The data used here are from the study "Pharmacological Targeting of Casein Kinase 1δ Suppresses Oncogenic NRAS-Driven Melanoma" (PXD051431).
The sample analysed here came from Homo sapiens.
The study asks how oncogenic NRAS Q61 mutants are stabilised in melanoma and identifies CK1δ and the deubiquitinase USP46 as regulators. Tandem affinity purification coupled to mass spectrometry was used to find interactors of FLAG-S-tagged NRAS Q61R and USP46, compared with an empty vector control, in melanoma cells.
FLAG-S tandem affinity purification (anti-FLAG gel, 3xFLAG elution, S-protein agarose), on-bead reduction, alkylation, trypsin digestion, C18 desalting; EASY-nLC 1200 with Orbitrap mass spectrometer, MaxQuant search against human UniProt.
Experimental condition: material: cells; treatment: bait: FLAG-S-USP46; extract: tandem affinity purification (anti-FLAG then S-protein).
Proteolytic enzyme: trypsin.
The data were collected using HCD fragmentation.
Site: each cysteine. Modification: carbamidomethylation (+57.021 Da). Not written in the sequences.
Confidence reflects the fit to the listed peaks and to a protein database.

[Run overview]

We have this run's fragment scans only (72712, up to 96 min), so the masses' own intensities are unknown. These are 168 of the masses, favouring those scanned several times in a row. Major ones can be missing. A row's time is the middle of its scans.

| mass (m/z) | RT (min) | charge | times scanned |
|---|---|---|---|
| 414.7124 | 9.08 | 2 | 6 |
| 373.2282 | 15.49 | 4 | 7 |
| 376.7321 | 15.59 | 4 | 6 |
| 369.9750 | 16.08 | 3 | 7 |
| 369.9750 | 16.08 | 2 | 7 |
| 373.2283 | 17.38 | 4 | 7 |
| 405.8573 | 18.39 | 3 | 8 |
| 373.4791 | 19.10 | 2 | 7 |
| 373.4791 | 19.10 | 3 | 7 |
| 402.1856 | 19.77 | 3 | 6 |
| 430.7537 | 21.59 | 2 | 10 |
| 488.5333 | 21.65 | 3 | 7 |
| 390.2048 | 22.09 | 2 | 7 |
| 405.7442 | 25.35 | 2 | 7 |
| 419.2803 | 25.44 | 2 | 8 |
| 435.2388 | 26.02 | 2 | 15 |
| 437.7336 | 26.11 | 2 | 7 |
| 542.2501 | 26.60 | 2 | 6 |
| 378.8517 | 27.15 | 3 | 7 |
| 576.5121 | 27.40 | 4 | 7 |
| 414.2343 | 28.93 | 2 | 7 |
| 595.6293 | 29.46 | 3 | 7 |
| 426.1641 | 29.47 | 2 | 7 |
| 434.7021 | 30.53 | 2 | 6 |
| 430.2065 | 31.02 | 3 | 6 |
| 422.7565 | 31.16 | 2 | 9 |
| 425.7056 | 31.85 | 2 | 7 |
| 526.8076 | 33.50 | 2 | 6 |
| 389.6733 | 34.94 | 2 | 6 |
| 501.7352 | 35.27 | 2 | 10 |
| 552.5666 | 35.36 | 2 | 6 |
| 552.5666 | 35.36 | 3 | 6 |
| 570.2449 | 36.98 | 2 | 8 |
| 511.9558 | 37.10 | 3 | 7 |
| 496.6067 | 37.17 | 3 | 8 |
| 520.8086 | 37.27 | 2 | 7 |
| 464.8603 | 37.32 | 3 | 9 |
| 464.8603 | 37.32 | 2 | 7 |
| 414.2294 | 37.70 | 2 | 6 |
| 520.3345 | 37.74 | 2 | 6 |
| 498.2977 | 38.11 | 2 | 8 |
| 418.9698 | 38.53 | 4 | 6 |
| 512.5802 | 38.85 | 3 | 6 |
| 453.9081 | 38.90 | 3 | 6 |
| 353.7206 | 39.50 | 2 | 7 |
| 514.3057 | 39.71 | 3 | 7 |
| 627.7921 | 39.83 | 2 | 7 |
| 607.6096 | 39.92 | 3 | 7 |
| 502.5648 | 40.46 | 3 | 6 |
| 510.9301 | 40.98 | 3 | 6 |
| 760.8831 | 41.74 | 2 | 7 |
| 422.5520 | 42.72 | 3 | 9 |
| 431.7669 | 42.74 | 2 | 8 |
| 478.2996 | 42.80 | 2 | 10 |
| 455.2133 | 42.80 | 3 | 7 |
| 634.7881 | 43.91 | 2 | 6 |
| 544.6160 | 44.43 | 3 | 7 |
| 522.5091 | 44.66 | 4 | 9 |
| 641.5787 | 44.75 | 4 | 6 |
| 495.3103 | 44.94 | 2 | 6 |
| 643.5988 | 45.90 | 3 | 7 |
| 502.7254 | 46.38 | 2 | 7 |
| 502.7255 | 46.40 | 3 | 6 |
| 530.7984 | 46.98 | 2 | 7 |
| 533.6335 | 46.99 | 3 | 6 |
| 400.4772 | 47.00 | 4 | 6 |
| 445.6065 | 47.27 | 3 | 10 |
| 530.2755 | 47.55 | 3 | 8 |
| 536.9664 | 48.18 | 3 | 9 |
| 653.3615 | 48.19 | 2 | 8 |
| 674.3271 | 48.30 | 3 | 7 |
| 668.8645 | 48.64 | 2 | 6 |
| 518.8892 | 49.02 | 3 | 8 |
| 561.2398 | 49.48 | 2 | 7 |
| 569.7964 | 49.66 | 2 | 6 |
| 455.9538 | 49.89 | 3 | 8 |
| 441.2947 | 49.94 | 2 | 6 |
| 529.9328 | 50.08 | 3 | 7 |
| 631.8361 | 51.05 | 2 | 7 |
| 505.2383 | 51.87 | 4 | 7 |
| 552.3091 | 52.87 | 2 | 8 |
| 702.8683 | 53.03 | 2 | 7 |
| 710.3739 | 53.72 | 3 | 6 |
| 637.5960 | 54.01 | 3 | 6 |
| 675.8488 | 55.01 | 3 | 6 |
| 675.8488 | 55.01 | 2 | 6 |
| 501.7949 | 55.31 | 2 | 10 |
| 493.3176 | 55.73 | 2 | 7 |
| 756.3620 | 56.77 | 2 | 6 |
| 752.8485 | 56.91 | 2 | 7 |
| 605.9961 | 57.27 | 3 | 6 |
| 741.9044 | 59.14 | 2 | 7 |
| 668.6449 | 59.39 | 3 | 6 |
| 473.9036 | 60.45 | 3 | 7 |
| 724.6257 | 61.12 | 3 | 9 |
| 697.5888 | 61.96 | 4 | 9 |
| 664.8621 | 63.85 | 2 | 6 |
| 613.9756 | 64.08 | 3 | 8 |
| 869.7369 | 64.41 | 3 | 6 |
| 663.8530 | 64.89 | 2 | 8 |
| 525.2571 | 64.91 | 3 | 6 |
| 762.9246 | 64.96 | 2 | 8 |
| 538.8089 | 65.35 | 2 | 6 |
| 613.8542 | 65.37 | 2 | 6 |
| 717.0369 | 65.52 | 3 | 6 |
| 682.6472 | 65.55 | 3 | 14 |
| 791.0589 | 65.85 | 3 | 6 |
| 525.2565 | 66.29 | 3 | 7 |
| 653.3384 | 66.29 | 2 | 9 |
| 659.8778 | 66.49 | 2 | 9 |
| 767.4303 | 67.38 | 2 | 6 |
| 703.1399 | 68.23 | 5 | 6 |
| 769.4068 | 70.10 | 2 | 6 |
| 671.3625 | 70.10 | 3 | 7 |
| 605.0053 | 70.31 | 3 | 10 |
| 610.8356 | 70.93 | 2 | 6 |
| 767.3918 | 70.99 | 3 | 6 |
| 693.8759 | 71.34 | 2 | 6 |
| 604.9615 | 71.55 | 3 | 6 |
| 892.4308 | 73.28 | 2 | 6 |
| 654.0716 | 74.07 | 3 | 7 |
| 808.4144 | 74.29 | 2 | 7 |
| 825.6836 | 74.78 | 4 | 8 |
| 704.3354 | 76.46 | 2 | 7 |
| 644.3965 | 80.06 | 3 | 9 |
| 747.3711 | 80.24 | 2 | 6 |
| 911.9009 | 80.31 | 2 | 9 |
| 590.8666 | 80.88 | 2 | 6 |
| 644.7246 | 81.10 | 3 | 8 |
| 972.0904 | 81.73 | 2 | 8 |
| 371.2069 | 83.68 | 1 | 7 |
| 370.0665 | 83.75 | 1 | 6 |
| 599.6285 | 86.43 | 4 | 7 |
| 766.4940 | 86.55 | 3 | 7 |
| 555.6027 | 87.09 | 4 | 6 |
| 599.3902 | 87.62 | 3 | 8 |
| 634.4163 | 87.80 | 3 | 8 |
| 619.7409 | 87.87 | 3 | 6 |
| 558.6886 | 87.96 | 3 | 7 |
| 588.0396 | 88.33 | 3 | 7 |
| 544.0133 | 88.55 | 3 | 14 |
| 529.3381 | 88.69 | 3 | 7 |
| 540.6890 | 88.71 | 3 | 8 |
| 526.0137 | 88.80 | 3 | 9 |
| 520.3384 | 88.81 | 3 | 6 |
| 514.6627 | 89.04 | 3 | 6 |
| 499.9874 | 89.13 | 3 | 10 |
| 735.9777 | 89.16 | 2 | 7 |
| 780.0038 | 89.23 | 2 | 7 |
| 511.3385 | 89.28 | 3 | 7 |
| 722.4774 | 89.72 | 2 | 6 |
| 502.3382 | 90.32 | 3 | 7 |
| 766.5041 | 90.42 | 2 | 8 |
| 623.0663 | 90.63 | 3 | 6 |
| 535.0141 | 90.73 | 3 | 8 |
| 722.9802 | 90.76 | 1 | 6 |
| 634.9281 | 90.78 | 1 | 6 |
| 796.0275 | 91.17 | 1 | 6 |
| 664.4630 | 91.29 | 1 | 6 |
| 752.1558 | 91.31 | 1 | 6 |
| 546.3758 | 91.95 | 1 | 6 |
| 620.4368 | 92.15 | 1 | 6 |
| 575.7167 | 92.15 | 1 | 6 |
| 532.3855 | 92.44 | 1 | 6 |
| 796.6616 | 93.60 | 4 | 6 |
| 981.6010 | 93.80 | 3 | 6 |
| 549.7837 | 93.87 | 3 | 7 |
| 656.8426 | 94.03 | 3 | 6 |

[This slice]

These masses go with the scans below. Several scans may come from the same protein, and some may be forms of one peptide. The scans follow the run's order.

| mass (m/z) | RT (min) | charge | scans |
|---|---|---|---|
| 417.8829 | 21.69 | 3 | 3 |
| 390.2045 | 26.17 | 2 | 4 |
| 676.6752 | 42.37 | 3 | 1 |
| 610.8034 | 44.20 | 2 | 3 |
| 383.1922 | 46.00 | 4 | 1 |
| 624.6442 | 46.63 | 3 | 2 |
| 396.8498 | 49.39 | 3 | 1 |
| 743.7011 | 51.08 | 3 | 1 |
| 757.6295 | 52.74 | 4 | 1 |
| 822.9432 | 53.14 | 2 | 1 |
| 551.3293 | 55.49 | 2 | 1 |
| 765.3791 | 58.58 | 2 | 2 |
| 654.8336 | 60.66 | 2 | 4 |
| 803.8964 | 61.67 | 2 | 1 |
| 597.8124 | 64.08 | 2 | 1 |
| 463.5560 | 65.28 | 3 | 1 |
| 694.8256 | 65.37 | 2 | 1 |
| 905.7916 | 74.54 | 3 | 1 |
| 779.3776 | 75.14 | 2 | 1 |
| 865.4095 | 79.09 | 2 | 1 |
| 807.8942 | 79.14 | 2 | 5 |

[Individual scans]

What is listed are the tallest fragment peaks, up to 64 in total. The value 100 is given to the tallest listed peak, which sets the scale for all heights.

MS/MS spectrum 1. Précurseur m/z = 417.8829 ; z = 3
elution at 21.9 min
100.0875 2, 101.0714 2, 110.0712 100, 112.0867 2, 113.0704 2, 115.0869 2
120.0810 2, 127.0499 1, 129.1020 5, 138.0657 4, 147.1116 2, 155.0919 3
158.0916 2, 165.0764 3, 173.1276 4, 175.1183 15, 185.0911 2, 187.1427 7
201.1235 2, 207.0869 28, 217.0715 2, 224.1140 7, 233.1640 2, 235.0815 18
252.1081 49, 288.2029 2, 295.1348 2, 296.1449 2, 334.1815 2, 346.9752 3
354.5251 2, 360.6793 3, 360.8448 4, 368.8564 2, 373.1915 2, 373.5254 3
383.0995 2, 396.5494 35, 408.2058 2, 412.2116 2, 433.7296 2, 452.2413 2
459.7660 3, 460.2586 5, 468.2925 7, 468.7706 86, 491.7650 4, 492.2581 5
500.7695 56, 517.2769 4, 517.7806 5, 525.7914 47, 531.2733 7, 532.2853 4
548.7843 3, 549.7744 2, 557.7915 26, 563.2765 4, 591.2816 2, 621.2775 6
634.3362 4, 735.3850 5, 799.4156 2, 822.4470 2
Assignments: 175.1183 is y1 +R, 288.2029 is y2 +L, 532.2853 is y4 +PM(ox), 452.2413 is y7(2+) +SQR, 500.7695 is y8(2+) +P, 334.1815 is y8(3+), 557.7915 is y9(2+) +N, 252.1081 is b2 +HN, 360.6793 is b6(2+), 158.0916 is y1-NH3, 468.2925 is y4-CH4SO, 799.4156 is y6-NH3, 468.7706 is y8-CH4SO(2+), 491.7650 is y8-H2O(2+), 492.2581 is y8-NH3(2+), 525.7914 is y9-CH4SO(2+), 548.7843 is y9-H2O(2+), 235.0815 is b2-NH3, 224.1140 is a2, 396.5494 is prec-CH4SO(3+), 412.2116 is prec-NH3(3+), 185.0911 is int(PS), 101.0714 is Imm-Q, 110.0712 is Imm-H, 112.0867 is Imm-R-NH3
Possible sequences:
#1 HNPSQRPM(ox)LR - 99%
From: Aurora kinase A (AURKA, O14965)

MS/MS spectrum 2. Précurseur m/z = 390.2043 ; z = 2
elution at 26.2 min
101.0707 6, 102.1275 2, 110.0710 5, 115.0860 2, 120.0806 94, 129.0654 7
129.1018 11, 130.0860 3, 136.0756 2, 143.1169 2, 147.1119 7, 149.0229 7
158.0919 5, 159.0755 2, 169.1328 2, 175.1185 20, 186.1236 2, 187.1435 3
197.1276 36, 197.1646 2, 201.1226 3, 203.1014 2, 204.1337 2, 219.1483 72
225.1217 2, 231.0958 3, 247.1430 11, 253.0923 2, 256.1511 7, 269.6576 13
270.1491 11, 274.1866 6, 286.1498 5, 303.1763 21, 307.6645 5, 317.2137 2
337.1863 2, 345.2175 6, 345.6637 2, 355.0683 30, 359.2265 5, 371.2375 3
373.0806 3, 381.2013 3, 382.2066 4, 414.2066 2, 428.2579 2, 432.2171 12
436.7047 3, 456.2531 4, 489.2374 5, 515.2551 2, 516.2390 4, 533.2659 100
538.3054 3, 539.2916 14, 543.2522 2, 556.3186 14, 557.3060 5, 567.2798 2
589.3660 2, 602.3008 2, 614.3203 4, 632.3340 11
Assignments: 175.1185 is y1 +R, 303.1763 is y3 +GA, 432.2171 is y4 +E, 533.2659 is y5 +T, 632.3340 is y6 +V, 247.1430 is b2 +FV, 158.0919 is y1-NH3, 286.1498 is y3-NH3, 414.2066 is y4-H2O, 515.2551 is y5-H2O, 614.3203 is y6-H2O, 307.6645 is y6-H2O(2+), 516.2390 is b5-H2O, 219.1483 is a2, 381.2013 is prec-H2O(2+), 101.0707 is int(GA-CO), 129.0654 is int(GA), 201.1226 is int(VT), 203.1014 is int(TE-CO), 231.0958 is int(TE), 120.0806 is Imm-F
Possible sequences:
#1 FVTEGAR - 99%
From: Aurora kinase A (AURKA, O14965)

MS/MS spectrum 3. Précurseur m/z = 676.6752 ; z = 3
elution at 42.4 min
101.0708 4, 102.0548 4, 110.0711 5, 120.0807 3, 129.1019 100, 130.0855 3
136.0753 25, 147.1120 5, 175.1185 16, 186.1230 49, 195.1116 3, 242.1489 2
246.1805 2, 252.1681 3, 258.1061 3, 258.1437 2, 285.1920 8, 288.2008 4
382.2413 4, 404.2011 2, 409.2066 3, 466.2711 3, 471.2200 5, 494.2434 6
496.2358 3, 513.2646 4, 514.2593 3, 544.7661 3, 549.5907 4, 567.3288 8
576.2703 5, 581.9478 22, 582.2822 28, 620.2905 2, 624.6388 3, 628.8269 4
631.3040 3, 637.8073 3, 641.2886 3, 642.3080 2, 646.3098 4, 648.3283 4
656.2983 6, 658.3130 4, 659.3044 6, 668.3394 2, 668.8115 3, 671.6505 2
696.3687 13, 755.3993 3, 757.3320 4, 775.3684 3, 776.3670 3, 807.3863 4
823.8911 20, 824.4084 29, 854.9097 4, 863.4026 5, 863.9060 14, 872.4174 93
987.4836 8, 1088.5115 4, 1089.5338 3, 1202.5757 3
Assignments: 175.1185 is y1 +R, 466.2711 is y3 +YK, 567.3288 is y4 +T, 696.3687 is y5 +E, 987.4836 is y7 +YQ, 494.2434 is y7(2+), 544.7661 is y8(2+) +T, 1202.5757 is y9 +N, 775.3684 is y12(2+) +FEA, 823.8911 is y13(2+) +P, 872.4174 is y14(2+) +P, 581.9478 is y14(3+), 285.1920 is b3 +VGK, 382.2413 is b4 +P, 755.3993 is b7 +PFE, 863.4026 is b15(2+), 807.3863 is y6-NH3, 404.2011 is y6-NH3(2+), 863.9060 is y14-NH3(2+), 658.3130 is b12-NH3(2+), 854.9097 is b15-NH3(2+), 129.1019 is a2, 186.1230 is int(GK), 195.1116 is int(PP), 258.1061 is int(QE), 471.2200 is int(PPFE), 656.2983 is int(PPFEAN), 101.0708 is Imm-Q, 102.0548 is Imm-E, 120.0807 is Imm-F, 136.0753 is Imm-Y, 582.2822 is y14(3+) 13C
Possible sequences:
#1 VGKPPFEANTYQETYKR - 99%
From: Aurora kinase A (AURKA, O14965)

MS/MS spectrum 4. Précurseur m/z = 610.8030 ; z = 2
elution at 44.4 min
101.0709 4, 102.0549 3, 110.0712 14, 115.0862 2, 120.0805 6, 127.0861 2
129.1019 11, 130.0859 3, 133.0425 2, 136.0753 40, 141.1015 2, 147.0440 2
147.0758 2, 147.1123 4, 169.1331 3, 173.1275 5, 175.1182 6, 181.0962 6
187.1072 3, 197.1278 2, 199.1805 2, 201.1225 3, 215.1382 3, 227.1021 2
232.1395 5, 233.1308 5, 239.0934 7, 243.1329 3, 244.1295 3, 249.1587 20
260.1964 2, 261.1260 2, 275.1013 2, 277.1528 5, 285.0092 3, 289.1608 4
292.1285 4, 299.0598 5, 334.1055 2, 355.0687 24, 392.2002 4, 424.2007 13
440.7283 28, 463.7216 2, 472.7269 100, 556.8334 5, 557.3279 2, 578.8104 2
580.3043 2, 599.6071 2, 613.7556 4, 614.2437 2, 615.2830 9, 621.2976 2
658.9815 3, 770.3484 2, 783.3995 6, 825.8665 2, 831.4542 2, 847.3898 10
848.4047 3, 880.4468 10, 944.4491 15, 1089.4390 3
Assignments: 175.1182 is y1 +R, 232.1395 is y2 +G, 621.2976 is y5 +M(ox)IE, 847.3898 is y7 +PE, 424.2007 is y7(2+), 944.4491 is y8 +P, 472.7269 is y8(2+), 277.1528 is b2 +YL, 783.3995 is y7-CH4SO, 392.2002 is y7-CH4SO(2+), 880.4468 is y8-CH4SO, 440.7283 is y8-CH4SO(2+), 463.7216 is y8-H2O(2+), 249.1587 is a2, 215.1382 is int(IE-CO), 227.1021 is int(PE), 233.1308 is int(M(ox)I-CO), 243.1329 is int(IE), 261.1260 is int(M(ox)I), 102.0549 is Imm-E, 136.0753 is Imm-Y
Possible sequences:
#1 YLPPEM(ox)IEGR - 98%
From: Aurora kinase A (AURKA, O14965) (or a close relative)

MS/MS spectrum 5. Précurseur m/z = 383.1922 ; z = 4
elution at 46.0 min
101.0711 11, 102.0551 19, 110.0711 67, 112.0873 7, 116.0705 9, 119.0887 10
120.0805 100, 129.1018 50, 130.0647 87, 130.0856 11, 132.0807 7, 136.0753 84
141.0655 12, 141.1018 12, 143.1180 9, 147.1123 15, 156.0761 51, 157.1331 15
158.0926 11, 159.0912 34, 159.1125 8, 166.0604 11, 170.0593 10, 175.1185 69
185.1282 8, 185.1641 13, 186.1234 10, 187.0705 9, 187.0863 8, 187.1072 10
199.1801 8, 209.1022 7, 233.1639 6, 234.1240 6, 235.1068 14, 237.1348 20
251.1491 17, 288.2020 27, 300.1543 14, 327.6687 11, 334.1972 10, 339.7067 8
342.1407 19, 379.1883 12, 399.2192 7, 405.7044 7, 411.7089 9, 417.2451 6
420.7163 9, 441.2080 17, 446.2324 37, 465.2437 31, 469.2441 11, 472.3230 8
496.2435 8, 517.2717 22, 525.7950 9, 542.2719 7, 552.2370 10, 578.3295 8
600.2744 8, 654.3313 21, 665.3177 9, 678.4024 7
Assignments: 175.1185 is y1 +R, 446.2324 is y4 +PSS, 517.2717 is y5 +A, 654.3313 is y6 +H, 327.6687 is y6(2+), 420.7163 is y8(2+) +SV, 542.2719 is y10(2+) +GW, 185.1282 is b2 +IA, 300.1543 is b3 +D, 158.0926 is y1-NH3, 411.7089 is y8-H2O(2+), 157.1331 is a2, 110.0711 is Imm-H, 112.0873 is Imm-R-NH3, 120.0805 is Imm-F, 159.0912 is Imm-W
Possible sequences:
#1 IADFGWSVHAPSSR - 99%
From: Aurora kinase A (AURKA, O14965)

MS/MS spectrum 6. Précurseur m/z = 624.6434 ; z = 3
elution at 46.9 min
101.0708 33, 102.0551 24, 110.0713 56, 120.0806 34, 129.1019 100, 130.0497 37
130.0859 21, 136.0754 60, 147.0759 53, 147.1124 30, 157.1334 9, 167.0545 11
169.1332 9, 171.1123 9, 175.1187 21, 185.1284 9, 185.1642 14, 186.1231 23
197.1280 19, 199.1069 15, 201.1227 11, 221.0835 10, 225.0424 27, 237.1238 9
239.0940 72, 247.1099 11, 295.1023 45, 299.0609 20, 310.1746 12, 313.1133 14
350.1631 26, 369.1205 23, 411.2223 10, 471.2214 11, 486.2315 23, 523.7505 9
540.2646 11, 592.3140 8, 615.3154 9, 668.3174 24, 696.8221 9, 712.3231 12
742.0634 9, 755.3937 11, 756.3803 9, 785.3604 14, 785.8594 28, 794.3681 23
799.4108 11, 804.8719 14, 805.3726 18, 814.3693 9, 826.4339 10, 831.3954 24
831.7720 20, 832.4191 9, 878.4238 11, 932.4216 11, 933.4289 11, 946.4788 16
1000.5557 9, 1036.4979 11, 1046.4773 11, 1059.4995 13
Against scan 3, this peptide measures about 156.10 Da lighter. Recurring here: scan 3's b7. Moved by the same mass: that scan's y3 to 310.1746 (y2 here), y4 to 411.2223 (y3 here), y5 to 540.2646 (y4 here), y7 to 831.3954 (y6 here), y9 to 1046.4773 (y8 here).
Assignments: 147.1124 is y1 +K, 310.1746 is y2 +Y, 411.2223 is y3 +T, 540.2646 is y4 +E, 668.3174 is y5 +Q, 831.3954 is y6 +Y, 932.4216 is y7 +T, 1046.4773 is y8 +N, 523.7505 is y8(2+), 794.3681 is y13(2+), 755.3937 is b7, 826.4339 is b8 +A, 130.0859 is y1-NH3, 147.0759 is y2-NH3(2+), 814.3693 is y6-NH3, 785.3604 is y13-H2O(2+), 785.8594 is y13-NH3(2+), 878.4238 is y15-NH3(2+), 129.1019 is a2, 471.2214 is int(PPFE), 101.0708 is Imm-Q, 102.0551 is Imm-E, 120.0806 is Imm-F, 136.0754 is Imm-Y, 933.4289 is y7 13C
Possible sequences:
#1 VGKPPFEANTYQETYK - 99%
From: Aurora kinase A (AURKA, O14965)

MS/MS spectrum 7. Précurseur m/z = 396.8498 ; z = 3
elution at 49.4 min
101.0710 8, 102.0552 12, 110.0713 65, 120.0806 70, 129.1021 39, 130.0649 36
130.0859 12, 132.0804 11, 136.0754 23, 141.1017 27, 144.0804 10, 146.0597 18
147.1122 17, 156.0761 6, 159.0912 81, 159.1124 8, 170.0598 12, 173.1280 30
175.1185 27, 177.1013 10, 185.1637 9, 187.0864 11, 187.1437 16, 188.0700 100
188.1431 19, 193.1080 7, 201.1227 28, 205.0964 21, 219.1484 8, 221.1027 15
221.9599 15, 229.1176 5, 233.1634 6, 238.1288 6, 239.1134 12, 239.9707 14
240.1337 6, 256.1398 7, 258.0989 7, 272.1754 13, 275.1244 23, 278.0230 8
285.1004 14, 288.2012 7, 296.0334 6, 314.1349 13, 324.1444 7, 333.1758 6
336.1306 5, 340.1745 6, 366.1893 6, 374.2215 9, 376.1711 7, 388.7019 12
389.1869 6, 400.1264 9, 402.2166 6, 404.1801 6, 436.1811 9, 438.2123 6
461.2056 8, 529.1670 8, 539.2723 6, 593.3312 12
Assignments: 205.0964 is y1 +W, 285.1004 is b2 +M(ox)H, 400.1264 is b3 +D, 529.1670 is b4 +E, 436.1811 is b7(2+) +KVD, 187.0864 is y1-H2O, 221.1027 is b2-CH4SO, 336.1306 is b3-CH4SO, 102.0552 is Imm-E, 110.0713 is Imm-H, 159.0912 is Imm-W
Possible sequences:
#1 M(ox)HDEKVDLW - 75%
From: Aurora kinase A (AURKA, O14965), if the peptide is right

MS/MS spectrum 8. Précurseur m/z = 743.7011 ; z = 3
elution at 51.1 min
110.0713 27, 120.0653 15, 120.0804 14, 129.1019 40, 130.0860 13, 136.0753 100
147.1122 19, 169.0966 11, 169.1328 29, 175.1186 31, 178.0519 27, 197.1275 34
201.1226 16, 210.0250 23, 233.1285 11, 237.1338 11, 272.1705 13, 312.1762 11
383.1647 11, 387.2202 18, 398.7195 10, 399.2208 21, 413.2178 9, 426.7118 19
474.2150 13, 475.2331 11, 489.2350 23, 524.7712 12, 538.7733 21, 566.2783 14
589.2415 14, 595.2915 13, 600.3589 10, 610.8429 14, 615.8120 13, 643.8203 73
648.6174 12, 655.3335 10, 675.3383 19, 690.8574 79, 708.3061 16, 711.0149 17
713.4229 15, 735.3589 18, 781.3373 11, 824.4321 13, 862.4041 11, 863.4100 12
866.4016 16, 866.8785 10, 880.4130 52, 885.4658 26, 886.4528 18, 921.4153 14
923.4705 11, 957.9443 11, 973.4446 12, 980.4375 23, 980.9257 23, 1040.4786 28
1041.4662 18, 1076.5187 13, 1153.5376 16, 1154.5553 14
Assignments: 120.0653 is y1 +T, 387.2202 is y4 +PAV, 1040.4786 is y9, 237.1338 is b2 +VH, 781.3373 is b7, 880.4130 is b8 +V, 489.2350 is b9(2+) +P, 1076.5187 is b10 +V, 538.7733 is b10(2+), 675.3383 is b12(2+) +IC, 201.1226 is y2-H2O, 863.4100 is y8-NH3, 862.4041 is b8-H2O, 110.0713 is Imm-H
Possible sequences:
#1 VHKEDDGVPVICQVEHPAVT - 90%
From: Cell adhesion molecule 1 (CADM1, Q9BY67)

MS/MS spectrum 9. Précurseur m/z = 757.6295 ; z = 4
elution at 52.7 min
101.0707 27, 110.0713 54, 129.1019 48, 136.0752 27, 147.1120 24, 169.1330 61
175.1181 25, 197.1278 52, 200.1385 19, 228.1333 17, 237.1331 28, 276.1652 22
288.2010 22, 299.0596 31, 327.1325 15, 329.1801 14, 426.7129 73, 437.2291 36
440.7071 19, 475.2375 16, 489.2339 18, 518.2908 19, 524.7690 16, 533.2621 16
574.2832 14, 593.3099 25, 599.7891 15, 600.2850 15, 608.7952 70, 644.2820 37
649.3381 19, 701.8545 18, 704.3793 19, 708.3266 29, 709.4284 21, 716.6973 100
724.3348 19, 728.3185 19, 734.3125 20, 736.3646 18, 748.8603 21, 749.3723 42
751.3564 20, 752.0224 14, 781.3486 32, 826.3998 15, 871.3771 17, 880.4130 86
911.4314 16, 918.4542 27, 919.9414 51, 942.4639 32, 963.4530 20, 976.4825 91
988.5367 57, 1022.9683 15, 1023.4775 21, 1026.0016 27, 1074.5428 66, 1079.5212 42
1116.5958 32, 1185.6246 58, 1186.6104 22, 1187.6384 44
Assignments: 175.1181 is y1 +R, 533.2621 is y4 +QTQ(deam), 918.4542 is y8, 1185.6246 is y11 +PAV, 593.3099 is y11(2+), 919.9414 is y16(2+), 976.4825 is y17(2+) +I, 1026.0016 is y18(2+) +V, 1074.5428 is y19(2+) +P, 716.6973 is y19(3+), 237.1331 is b2 +VH, 724.3348 is b6, 781.3486 is b7 +G, 880.4130 is b8 +V, 440.7071 is b8(2+), 489.2339 is b9(2+) +P, 911.4314 is y16-NH3(2+), 329.1801 is int(AVTG), 101.0707 is Imm-Q, 110.0713 is Imm-H
Possible sequences:
#1 VHKEDDGVPVICQVEHPAVTGNLQTQ(deam)R - 45%
#2 VHKEDDGVPVICQVEHPAVTGNLQ(deam)TQR - 40%
Localization is not certain.
From: Cell adhesion molecule 1 (CADM1, Q9BY67)

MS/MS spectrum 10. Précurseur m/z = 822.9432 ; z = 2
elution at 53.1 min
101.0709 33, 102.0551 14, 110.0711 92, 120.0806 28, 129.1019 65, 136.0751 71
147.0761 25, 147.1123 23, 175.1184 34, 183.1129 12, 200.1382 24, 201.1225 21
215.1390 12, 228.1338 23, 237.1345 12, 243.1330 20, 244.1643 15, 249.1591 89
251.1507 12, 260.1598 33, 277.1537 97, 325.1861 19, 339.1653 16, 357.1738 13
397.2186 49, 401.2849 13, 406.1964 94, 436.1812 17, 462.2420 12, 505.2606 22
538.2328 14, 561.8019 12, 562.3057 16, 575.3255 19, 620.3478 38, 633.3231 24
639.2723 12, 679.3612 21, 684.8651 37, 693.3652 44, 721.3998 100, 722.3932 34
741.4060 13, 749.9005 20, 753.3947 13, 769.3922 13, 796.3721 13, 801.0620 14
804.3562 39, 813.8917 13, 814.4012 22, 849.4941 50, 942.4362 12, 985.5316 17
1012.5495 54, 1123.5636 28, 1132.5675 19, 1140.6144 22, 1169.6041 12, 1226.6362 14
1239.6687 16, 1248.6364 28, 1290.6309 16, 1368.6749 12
Assignments: 147.0761 is y1 +Q, 260.1598 is y2 +I, 397.2186 is y3 +H, 721.3998 is y6 +PQV, 849.4941 is y7 +K, 1012.5495 is y8 +Y, 1140.6144 is y9 +Q, 1239.6687 is y10 +V, 620.3478 is y10(2+), 684.8651 is y11(2+) +E, 741.4060 is y12(2+) +L, 277.1537 is b2 +YL, 406.1964 is b3 +E, 505.2606 is b4 +V, 633.3231 is b5 +Q, 693.3652 is b11(2+), 749.9005 is b12(2+) +I, 243.1330 is y2-NH3, 562.3057 is y9-NH3(2+), 1132.5675 is b9-NH3, 1368.6749 is b11-NH3, 249.1591 is a2, 200.1382 is int(VQ-CO), 228.1338 is int(VQ), 237.1345 is int(VH), 251.1507 is int(HI), 325.1861 is int(PQV), 339.1653 is int(EVQ-H2O), 357.1738 is int(EVQ), 462.2420 is int(PQVH), 575.3255 is int(PQVHI), 101.0709 is Imm-Q, 102.0551 is Imm-E, 110.0711 is Imm-H, 136.0751 is Imm-Y
Possible sequences:
#1 YLEVQYKPQVHIQ - 99%
From: Cell adhesion molecule 1 (CADM1, Q9BY67)

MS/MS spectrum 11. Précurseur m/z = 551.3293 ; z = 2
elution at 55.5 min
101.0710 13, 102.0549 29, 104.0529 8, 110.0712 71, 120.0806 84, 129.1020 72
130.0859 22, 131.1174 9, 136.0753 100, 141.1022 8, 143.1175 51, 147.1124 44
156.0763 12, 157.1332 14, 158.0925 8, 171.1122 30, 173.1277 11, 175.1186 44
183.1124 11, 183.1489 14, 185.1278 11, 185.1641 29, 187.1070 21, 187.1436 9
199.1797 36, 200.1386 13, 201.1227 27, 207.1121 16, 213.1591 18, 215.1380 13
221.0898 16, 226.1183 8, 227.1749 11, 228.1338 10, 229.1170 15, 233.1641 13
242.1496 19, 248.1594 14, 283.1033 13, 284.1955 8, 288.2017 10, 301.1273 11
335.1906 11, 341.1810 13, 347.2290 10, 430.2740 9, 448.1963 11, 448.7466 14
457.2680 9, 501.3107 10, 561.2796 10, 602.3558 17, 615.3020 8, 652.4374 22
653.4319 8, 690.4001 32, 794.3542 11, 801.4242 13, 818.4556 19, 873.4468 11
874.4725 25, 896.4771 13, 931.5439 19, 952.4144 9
Assignments: 147.1124 is y1 +K, 248.1594 is y2 +T, 347.2290 is y3 +V, 690.4001 is y6 +TEL, 818.4556 is y7 +Q, 931.5439 is y8 +L, 171.1122 is b2 +GI, 284.1955 is b3 +L, 129.1020 is y1-H2O, 130.0859 is y1-NH3, 801.4242 is y7-NH3, 457.2680 is y8-H2O(2+), 143.1175 is a2, 101.0710 is Imm-Q, 102.0549 is Imm-E
Possible sequences:
#1 GILQTELVTK - 99%
From: Tyrosine-protein kinase Yes (YES1, P07947)

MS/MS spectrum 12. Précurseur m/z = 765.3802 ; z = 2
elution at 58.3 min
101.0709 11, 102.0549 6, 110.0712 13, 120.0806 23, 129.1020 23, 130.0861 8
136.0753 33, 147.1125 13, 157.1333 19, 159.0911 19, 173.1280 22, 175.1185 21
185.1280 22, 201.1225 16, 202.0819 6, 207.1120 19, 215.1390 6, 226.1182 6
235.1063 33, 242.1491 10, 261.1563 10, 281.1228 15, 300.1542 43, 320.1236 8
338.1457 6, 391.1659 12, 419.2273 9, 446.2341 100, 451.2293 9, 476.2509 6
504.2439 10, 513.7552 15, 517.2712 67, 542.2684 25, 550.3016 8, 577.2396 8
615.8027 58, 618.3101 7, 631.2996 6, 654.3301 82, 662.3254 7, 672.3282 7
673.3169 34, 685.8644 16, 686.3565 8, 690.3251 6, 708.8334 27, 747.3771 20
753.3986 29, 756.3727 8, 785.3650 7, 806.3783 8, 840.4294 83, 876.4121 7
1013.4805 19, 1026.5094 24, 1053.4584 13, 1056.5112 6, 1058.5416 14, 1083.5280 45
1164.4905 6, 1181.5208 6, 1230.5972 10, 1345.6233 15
The same neutral mass as scan 5, in a different charge state, but 12 min later. The peaks in common include that scan's b2, b3, y1, y4, y5, y6 and y10(2+).
Assignments: 175.1185 is y1 +R, 446.2341 is y4 +PSS, 517.2712 is y5 +A, 654.3301 is y6 +H, 753.3986 is y7 +V, 840.4294 is y8 +S, 1026.5094 is y9 +W, 513.7552 is y9(2+), 1083.5280 is y10 +G, 542.2684 is y10(2+), 1230.5972 is y11 +F, 615.8027 is y11(2+), 1345.6233 is y12 +D, 673.3169 is y12(2+), 708.8334 is y13(2+) +A, 185.1280 is b2 +IA, 300.1542 is b3 +D, 504.2439 is b5 +FG, 690.3251 is b6 +W, 1013.4805 is b9 +SVH, 157.1333 is a2, 476.2509 is a5, 662.3254 is a6, 756.3727 is prec-H2O(2+), 320.1236 is int(DFG), 110.0712 is Imm-H, 120.0806 is Imm-F, 159.0911 is Imm-W
Possible sequences:
#1 IADFGWSVHAPSSR - 99%
From: Aurora kinase A (AURKA, O14965)

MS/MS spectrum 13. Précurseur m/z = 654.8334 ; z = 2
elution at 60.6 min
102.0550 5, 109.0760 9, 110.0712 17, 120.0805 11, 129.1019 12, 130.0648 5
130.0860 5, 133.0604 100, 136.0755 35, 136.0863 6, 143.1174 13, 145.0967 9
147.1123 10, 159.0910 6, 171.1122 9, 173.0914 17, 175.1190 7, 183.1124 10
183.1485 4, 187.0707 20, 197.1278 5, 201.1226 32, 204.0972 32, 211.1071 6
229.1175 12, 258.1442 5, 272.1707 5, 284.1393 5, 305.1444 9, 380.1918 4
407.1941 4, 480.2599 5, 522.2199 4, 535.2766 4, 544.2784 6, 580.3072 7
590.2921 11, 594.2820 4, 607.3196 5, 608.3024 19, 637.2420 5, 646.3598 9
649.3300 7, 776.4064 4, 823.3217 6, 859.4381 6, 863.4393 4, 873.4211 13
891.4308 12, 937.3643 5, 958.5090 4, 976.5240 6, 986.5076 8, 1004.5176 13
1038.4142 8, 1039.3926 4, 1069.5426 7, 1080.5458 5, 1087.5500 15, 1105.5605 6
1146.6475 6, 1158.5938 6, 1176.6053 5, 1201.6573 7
Assignments: 133.0604 is y1 +N, 204.0972 is y2 +A, 305.1444 is y3 +T, 1080.5458 is y9, 229.1175 is b2 +EV, 608.3024 is b5 +LEH, 891.4308 is b7 +PW, 1004.5176 is b8 +I, 1105.5605 is b9 +T, 1176.6053 is b10 +A, 187.0707 is y2-NH3, 211.1071 is b2-H2O, 590.2921 is b5-H2O, 873.4211 is b7-H2O, 986.5076 is b8-H2O, 1087.5500 is b9-H2O, 544.2784 is b9-H2O(2+), 1158.5938 is b10-H2O, 102.0550 is a1, 201.1226 is a2, 580.3072 is a5, 863.4393 is a7, 976.5240 is a8, 145.0967 is int(TA-CO), 173.0914 is int(TA), 284.1393 is int(PW), 380.1918 is int(LEH), 110.0712 is Imm-H, 159.0910 is Imm-W
Possible sequences:
#1 EVLEHPWITAN - 99%
From: Aurora kinase A (AURKA, O14965)

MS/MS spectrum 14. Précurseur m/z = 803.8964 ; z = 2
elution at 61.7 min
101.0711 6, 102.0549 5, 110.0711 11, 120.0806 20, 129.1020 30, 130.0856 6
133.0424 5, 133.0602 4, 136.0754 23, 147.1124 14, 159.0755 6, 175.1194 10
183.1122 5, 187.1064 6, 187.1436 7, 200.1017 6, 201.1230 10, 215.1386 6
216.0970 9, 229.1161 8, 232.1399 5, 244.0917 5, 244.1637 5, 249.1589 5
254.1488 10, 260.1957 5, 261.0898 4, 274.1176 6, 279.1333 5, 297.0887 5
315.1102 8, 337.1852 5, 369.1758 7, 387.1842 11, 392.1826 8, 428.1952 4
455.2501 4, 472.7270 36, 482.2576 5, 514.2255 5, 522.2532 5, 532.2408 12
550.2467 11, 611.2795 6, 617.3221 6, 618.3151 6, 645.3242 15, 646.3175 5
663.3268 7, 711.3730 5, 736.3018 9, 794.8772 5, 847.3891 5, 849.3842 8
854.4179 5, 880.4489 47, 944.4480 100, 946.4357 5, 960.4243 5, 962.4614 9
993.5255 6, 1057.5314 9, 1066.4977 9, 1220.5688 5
Compared with scan 4, the neutral mass is about 386.19 Da heavier. Recurring here: that scan's y1, y2, y7, y8 and y8(2+). Moved by the same mass: scan 4's b2 to 663.3268 (b6 here).
Assignments: 175.1194 is y1 +R, 232.1399 is y2 +G, 847.3891 is y7, 944.4480 is y8 +P, 472.7270 is y8(2+), 1057.5314 is y9 +L, 159.0755 is b2 +GT, 387.1842 is b4 +LD, 550.2467 is b5 +Y, 663.3268 is b6 +L, 880.4489 is y8-CH4SO, 993.5255 is y9-CH4SO, 254.1488 is b3-H2O, 369.1758 is b4-H2O, 532.2408 is b5-H2O, 645.3242 is b6-H2O, 244.1637 is a3, 522.2532 is a5, 794.8772 is prec-H2O(2+), 187.1436 is int(TL-CO), 201.1230 is int(LD-CO), 215.1386 is int(TL), 229.1161 is int(LD), 392.1826 is int(LDY), 102.0549 is Imm-E, 136.0754 is Imm-Y
Possible sequences:
#1 GTLDYLPPEM(ox)IEGR - 99%
From: Aurora kinase A (AURKA, O14965) (or a close relative)

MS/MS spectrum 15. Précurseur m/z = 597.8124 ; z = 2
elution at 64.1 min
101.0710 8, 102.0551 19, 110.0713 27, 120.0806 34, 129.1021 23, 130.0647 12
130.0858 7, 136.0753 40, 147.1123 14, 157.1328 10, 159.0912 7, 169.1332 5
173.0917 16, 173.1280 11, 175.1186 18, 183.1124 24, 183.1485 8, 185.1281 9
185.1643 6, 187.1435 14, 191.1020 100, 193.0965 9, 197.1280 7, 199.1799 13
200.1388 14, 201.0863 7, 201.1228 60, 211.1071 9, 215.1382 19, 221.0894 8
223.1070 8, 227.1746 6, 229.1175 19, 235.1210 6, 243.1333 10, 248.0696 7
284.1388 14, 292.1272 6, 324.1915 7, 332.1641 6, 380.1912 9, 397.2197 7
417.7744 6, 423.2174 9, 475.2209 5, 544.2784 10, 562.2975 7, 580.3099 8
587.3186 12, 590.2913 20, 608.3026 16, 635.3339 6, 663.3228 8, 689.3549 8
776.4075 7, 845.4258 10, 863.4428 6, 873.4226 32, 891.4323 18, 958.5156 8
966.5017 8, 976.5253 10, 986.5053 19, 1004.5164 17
Relative to scan 13, this peptide measures about 114.04 Da lighter. Shared peaks include that scan's b2, b5, b7 and b8. Shifted by that mass: scan 13's y3 to 191.1020 (y2 here), y9 to 966.5017 (y8 here).
Assignments: 191.1020 is y2 +TA, 587.3186 is y5 +PWI, 966.5017 is y8 +LEH, 229.1175 is b2 +EV, 608.3026 is b5 +LEH, 891.4323 is b7 +PW, 1004.5164 is b8 +I, 173.0917 is y2-H2O, 211.1071 is b2-H2O, 324.1915 is b3-H2O, 590.2913 is b5-H2O, 873.4226 is b7-H2O, 986.5053 is b8-H2O, 544.2784 is b9-H2O(2+), 102.0551 is a1, 201.1228 is a2, 580.3099 is a5, 863.4428 is a7, 976.5253 is a8, 187.1435 is int(IT-CO), 197.1280 is int(IT-H2O), 215.1382 is int(IT), 243.1333 is int(LE), 284.1388 is int(PW), 380.1912 is int(LEH), 397.2197 is int(PWI), 110.0713 is Imm-H, 159.0912 is Imm-W
Possible sequences:
#1 EVLEHPWITA - 70%
From: Aurora kinase A (AURKA, O14965), if the peptide is right

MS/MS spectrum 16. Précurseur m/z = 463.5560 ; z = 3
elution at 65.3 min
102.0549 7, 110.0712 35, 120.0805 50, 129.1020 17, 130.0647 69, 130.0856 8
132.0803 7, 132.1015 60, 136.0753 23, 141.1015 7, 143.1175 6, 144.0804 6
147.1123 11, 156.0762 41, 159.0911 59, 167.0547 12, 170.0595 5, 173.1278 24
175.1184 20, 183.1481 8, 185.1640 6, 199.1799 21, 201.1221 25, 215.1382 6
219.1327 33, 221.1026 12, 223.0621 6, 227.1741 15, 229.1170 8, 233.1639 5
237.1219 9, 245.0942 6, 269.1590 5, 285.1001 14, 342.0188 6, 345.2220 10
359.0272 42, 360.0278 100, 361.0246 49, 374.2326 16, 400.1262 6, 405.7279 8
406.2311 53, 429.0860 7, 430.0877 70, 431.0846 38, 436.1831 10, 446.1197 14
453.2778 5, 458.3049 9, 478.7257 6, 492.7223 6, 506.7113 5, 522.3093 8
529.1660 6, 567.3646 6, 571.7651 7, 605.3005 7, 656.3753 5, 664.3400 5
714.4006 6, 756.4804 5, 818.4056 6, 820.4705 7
Assignments: 132.1015 is y1 +L, 219.1327 is y2 +S, 285.1001 is b2 +M(ox)H, 400.1262 is b3 +D, 529.1660 is b4 +E, 436.1831 is b7(2+) +KVD, 492.7223 is b8(2+) +L, 201.1221 is y2-H2O, 221.1026 is b2-CH4SO, 102.0549 is Imm-E, 110.0712 is Imm-H, 159.0911 is Imm-W
Possible sequences:
#1 M(ox)HDEKVDLWSL - 98%
From: Aurora kinase A (AURKA, O14965)

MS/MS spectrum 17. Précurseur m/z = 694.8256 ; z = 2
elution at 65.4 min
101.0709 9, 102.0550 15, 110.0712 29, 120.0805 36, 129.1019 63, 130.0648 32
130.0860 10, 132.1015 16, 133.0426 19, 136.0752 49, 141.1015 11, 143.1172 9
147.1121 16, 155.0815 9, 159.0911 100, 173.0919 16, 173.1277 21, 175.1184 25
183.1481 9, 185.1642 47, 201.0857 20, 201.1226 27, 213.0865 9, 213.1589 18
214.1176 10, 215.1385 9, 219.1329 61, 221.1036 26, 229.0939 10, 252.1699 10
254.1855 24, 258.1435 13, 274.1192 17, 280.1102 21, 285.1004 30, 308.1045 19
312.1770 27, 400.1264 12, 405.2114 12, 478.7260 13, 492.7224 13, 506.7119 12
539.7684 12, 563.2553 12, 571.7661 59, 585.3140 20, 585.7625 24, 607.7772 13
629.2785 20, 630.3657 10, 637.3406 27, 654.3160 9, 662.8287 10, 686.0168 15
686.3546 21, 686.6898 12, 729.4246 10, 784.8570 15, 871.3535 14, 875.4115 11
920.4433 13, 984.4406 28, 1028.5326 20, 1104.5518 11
The same neutral mass as scan 16, in a different charge state and at about the same time. The peaks in common include that scan's b2, b3, b8(2+), y1 and y2.
Assignments: 132.1015 is y1 +L, 219.1329 is y2 +S, 405.2114 is y3 +W, 1104.5518 is y9, 285.1004 is b2 +M(ox)H, 400.1264 is b3 +D, 871.3535 is b7, 984.4406 is b8 +L, 492.7224 is b8(2+), 585.7625 is b9(2+) +W, 629.2785 is b10(2+) +S, 201.1226 is y2-H2O, 221.1036 is b2-CH4SO, 920.4433 is b8-CH4SO, 662.8287 is prec-CH4SO(2+), 102.0550 is Imm-E, 110.0712 is Imm-H, 159.0911 is Imm-W
Possible sequences:
#1 M(ox)HDEKVDLWSL - 99%
From: Aurora kinase A (AURKA, O14965)

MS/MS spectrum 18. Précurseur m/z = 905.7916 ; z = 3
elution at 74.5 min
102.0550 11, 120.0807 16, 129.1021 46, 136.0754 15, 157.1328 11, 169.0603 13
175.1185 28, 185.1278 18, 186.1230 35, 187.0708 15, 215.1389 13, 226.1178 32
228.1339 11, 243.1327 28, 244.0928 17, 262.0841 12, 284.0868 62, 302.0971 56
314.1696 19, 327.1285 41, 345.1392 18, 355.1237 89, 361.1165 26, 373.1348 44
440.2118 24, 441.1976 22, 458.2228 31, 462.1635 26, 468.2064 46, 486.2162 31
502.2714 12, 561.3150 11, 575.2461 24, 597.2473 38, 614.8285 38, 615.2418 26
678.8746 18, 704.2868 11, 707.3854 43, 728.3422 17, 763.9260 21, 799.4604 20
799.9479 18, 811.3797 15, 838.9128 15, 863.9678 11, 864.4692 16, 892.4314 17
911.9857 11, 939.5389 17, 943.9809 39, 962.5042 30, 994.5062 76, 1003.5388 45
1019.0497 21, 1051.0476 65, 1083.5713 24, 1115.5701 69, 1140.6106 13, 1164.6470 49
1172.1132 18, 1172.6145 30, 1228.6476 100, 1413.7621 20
Assignments: 175.1185 is y1 +R, 561.3150 is y4 +TWV, 1003.5388 is y8, 502.2714 is y8(2+), 1228.6476 is y10 +PQ, 614.8285 is y10(2+), 678.8746 is y11(2+) +K, 1413.7621 is y12 +G, 707.3854 is y12(2+), 763.9260 is y13(2+) +I, 863.9678 is y15(2+) +EA, 943.9809 is y16(2+) +C, 994.5062 is y17(2+) +T, 1051.0476 is y18(2+) +L, 1115.5701 is y19(2+) +E, 1172.1132 is y20(2+) +L, 187.0708 is b2 +EG, 302.0971 is b3 +D, 373.1348 is b4 +A, 486.2162 is b5 +L, 728.3422 is b7 +EL, 939.5389 is y8-CH4SO, 1164.6470 is y10-CH4SO, 911.9857 is y16-CH4SO(2+), 962.5042 is y17-CH4SO(2+), 1019.0497 is y18-CH4SO(2+), 1083.5713 is y19-CH4SO(2+), 169.0603 is b2-H2O, 284.0868 is b3-H2O, 355.1237 is b4-H2O, 468.2064 is b5-H2O, 597.2473 is b6-H2O, 811.3797 is b8-H2O, 102.0550 is a1, 345.1392 is a4, 458.2228 is a5, 157.1328 is int(AL-CO), 185.1278 is int(AL), 186.1230 is int(GK), 215.1389 is int(LT), 226.1178 is int(PQ), 243.1327 is int(LE), 244.0928 is int(GDA), 262.0841 is int(TC), 314.1696 is int(ALE), 361.1165 is int(CEA), 462.1635 is int(TCEA), 864.4692 is y15(2+) 13C, 1172.6145 is y20(2+) 13C
Possible sequences:
#1 EGDALELTCEAIGKPQPVM(ox)VTWVR - 99%
From: Cell adhesion molecule 1 (CADM1, Q9BY67)

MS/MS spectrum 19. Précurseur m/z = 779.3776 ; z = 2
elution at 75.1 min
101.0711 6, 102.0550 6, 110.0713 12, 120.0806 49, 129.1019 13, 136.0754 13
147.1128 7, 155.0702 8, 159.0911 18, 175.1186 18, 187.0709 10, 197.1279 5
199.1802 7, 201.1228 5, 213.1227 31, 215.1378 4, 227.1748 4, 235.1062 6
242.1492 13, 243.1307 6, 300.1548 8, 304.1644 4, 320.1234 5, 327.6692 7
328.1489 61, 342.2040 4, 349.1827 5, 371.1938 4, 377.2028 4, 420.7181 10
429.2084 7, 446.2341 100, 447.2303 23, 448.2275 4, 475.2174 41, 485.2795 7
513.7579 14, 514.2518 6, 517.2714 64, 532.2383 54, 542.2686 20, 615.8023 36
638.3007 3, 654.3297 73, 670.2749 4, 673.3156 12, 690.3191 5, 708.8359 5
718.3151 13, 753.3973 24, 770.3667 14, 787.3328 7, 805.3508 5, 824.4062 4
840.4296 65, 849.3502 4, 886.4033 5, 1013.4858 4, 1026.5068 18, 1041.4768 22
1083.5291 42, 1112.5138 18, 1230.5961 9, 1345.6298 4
Compared with scan 12, this peptide measures about 27.99 Da heavier. The peaks in common include that scan's y9(2+), y10, y10(2+), y11, y11(2+), y12, y12(2+) and y13(2+). Shifted by that mass: that scan's b2 to 213.1227, b3 to 328.1489, b5 to 532.2383, b6 to 718.3151, b9 to 1041.4768.
Assignments: 175.1186 is y1 +R, 349.1827 is y3 +SS, 446.2341 is y4 +P, 517.2714 is y5 +A, 654.3297 is y6 +H, 753.3973 is y7 +V, 377.2028 is y7(2+), 840.4296 is y8 +S, 420.7181 is y8(2+), 1026.5068 is y9 +W, 513.7579 is y9(2+), 1083.5291 is y10 +G, 542.2686 is y10(2+), 1230.5961 is y11 +F, 615.8023 is y11(2+), 1345.6298 is y12 +D, 673.3156 is y12(2+), 708.8359 is y13(2+) +A, 213.1227 is b2 +(fo)-IA, 328.1489 is b3 +D, 475.2174 is b4 +F, 532.2383 is b5 +G, 718.3151 is b6 +W, 805.3508 is b7 +S, 1041.4768 is b9 +VH, 1112.5138 is b10 +A, 429.2084 is y4-NH3, 787.3328 is b7-H2O, 886.4033 is b8-H2O, 300.1548 is a3, 690.3191 is a6, 1013.4858 is a9, 770.3667 is prec-H2O(2+), 187.0709 is int(AD), 320.1234 is int(DFG), 110.0713 is Imm-H, 120.0806 is Imm-F, 159.0911 is Imm-W
Possible sequences:
#1 (fo)-IADFGWSVHAPSSR - 90%
From: Aurora kinase A (AURKA, O14965)

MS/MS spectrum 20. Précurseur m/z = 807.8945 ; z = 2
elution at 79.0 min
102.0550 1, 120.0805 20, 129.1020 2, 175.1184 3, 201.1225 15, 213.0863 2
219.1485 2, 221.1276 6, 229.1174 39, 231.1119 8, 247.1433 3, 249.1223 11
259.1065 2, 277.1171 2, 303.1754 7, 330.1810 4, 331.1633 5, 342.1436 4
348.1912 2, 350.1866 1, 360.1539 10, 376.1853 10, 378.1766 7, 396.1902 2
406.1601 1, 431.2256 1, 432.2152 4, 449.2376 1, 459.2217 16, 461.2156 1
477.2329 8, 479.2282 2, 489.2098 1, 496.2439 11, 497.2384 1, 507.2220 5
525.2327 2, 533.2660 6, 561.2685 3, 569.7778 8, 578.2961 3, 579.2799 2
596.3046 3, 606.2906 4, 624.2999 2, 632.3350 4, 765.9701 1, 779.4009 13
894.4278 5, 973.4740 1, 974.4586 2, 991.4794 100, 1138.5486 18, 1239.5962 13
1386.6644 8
Compared with scan 2, this peptide measures about 835.38 Da heavier. The peaks in common include that scan's y1, y3, y4, y5 and y6.
Assignments: 175.1184 is y1 +R, 303.1754 is y3 +GA, 432.2152 is y4 +E, 533.2660 is y5 +T, 632.3350 is y6 +V, 779.4009 is y7 +F, 894.4278 is y8 +D, 991.4794 is y9 +P, 496.2439 is y9(2+), 1138.5486 is y10 +F, 569.7778 is y10(2+), 1239.5962 is y11 +T, 1386.6644 is y12 +F, 229.1174 is b2 +VE, 376.1853 is b3 +F, 477.2329 is b4 +T, 624.2999 is b5 +F, 973.4740 is y9-H2O, 974.4586 is y9-NH3, 561.2685 is y10-NH3(2+), 459.2217 is b4-H2O, 606.2906 is b5-H2O, 201.1225 is a2, 348.1912 is a3, 449.2376 is a4, 596.3046 is a5, 213.0863 is int(PD), 219.1485 is int(FV-CO), 221.1276 is int(FT-CO), 231.1119 is int(FT-H2O), 247.1433 is int(FV), 249.1223 is int(FT), 259.1065 is int(EF-H2O), 277.1171 is int(EF), 360.1539 is int(FPD), 378.1766 is int(FTF-H2O), 396.1902 is int(FTF), 507.2220 is int(FPDF), 525.2327 is int(EFTF), 102.0550 is Imm-E, 120.0805 is Imm-F
Possible sequences:
#1 VEFTFPDFVTEGAR - 99%
From: Aurora kinase A (AURKA, O14965)

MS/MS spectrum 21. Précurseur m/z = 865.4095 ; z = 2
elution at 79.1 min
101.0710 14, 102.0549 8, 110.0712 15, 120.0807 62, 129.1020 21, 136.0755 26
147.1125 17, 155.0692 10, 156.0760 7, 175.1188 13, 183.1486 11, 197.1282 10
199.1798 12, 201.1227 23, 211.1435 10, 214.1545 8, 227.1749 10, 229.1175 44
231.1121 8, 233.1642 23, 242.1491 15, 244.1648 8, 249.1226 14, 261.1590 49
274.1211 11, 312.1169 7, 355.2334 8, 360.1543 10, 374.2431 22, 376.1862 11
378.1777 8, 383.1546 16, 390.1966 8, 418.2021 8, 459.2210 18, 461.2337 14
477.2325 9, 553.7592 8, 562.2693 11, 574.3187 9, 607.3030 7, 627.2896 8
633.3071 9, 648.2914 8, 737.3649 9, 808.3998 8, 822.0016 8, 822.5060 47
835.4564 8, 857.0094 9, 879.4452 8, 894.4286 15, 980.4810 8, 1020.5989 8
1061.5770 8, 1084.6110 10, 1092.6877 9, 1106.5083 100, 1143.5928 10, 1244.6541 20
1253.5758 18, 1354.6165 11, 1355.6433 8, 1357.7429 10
Compared with scan 20, the neutral mass is about 115.03 Da heavier. The peaks in common include that scan's b2, b3 and b4. Moved by the same mass, divided by the ion's charge: scan 20's y3 to 418.2021 (y4 here), y5 to 648.2914 (y6 here), y7 to 894.4286 (y8 here), y9 to 1106.5083 (y10 here), y9(2+) to 553.7592 (y10(2+) here).
Assignments: 418.2021 is y4, 648.2914 is y6 +TE, 894.4286 is y8 +FV, 1106.5083 is y10 +PD, 553.7592 is y10(2+), 1253.5758 is y11 +F, 627.2896 is y11(2+), 1354.6165 is y12 +T, 229.1175 is b2 +VE, 376.1862 is b3 +F, 477.2325 is b4 +T, 459.2210 is b4-H2O, 201.1227 is a2, 360.1543 is int(FPD), 102.0549 is Imm-E, 120.0807 is Imm-F
Possible sequences:
#1 VEFTFPDFVTEGARD - 99%
From: Aurora kinase A (AURKA, O14965)

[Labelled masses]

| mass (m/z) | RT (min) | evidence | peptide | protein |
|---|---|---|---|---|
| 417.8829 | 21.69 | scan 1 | HNPSQRPM(ox)LR | AURKA |
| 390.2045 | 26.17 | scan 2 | FVTEGAR | AURKA |
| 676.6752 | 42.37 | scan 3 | VGKPPFEANTYQETYKR | AURKA |
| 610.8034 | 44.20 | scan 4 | YLPPEM(ox)IEGR | AURKA (or a close relative) |
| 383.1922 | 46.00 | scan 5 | IADFGWSVHAPSSR | AURKA |
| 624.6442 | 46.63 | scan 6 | VGKPPFEANTYQETYK | AURKA |
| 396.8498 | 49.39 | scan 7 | M(ox)HDEKVDLW (uncertain) | AURKA, if the peptide is right |
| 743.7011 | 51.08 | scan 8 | VHKEDDGVPVICQVEHPAVT | CADM1 |
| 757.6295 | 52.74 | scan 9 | VHKEDDGVPVICQVEHPAVTGNLQTQ(deam)R (site uncertain) | CADM1 |
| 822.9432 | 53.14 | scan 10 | YLEVQYKPQVHIQ | CADM1 |
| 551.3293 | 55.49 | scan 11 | GILQTELVTK | YES1 |
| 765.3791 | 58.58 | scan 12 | IADFGWSVHAPSSR | AURKA |
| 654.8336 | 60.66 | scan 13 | EVLEHPWITAN | AURKA |
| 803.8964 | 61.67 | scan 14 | GTLDYLPPEM(ox)IEGR | AURKA (or a close relative) |
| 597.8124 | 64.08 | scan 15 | EVLEHPWITA (uncertain) | AURKA, if the peptide is right |
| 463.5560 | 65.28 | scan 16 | M(ox)HDEKVDLWSL | AURKA |
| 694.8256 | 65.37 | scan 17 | M(ox)HDEKVDLWSL | AURKA |
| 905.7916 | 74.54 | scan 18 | EGDALELTCEAIGKPQPVM(ox)VTWVR | CADM1 |
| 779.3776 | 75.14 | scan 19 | (fo)-IADFGWSVHAPSSR | AURKA |
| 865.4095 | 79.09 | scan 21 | VEFTFPDFVTEGARD | AURKA |
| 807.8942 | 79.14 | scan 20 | VEFTFPDFVTEGAR | AURKA |

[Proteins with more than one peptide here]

- Scans 1, 2, 3, 4, 5, 6, 12, 13, 14, 16, 17, 19, 20 and 21: 11 peptides of Aurora kinase A (AURKA, O14965). These scans cover residues 272-285, 291-315, 324-340, 344-358 and 366-386 of its 403 residues. 2 of the peptides could also come from a close relative. Scans 7 and 15 may belong here too.
- Scans 8, 9, 10 and 18: 4 peptides of Cell adhesion molecule 1 (CADM1, Q9BY67). These scans cover residues 209-248 and 259-282 of its 442 residues.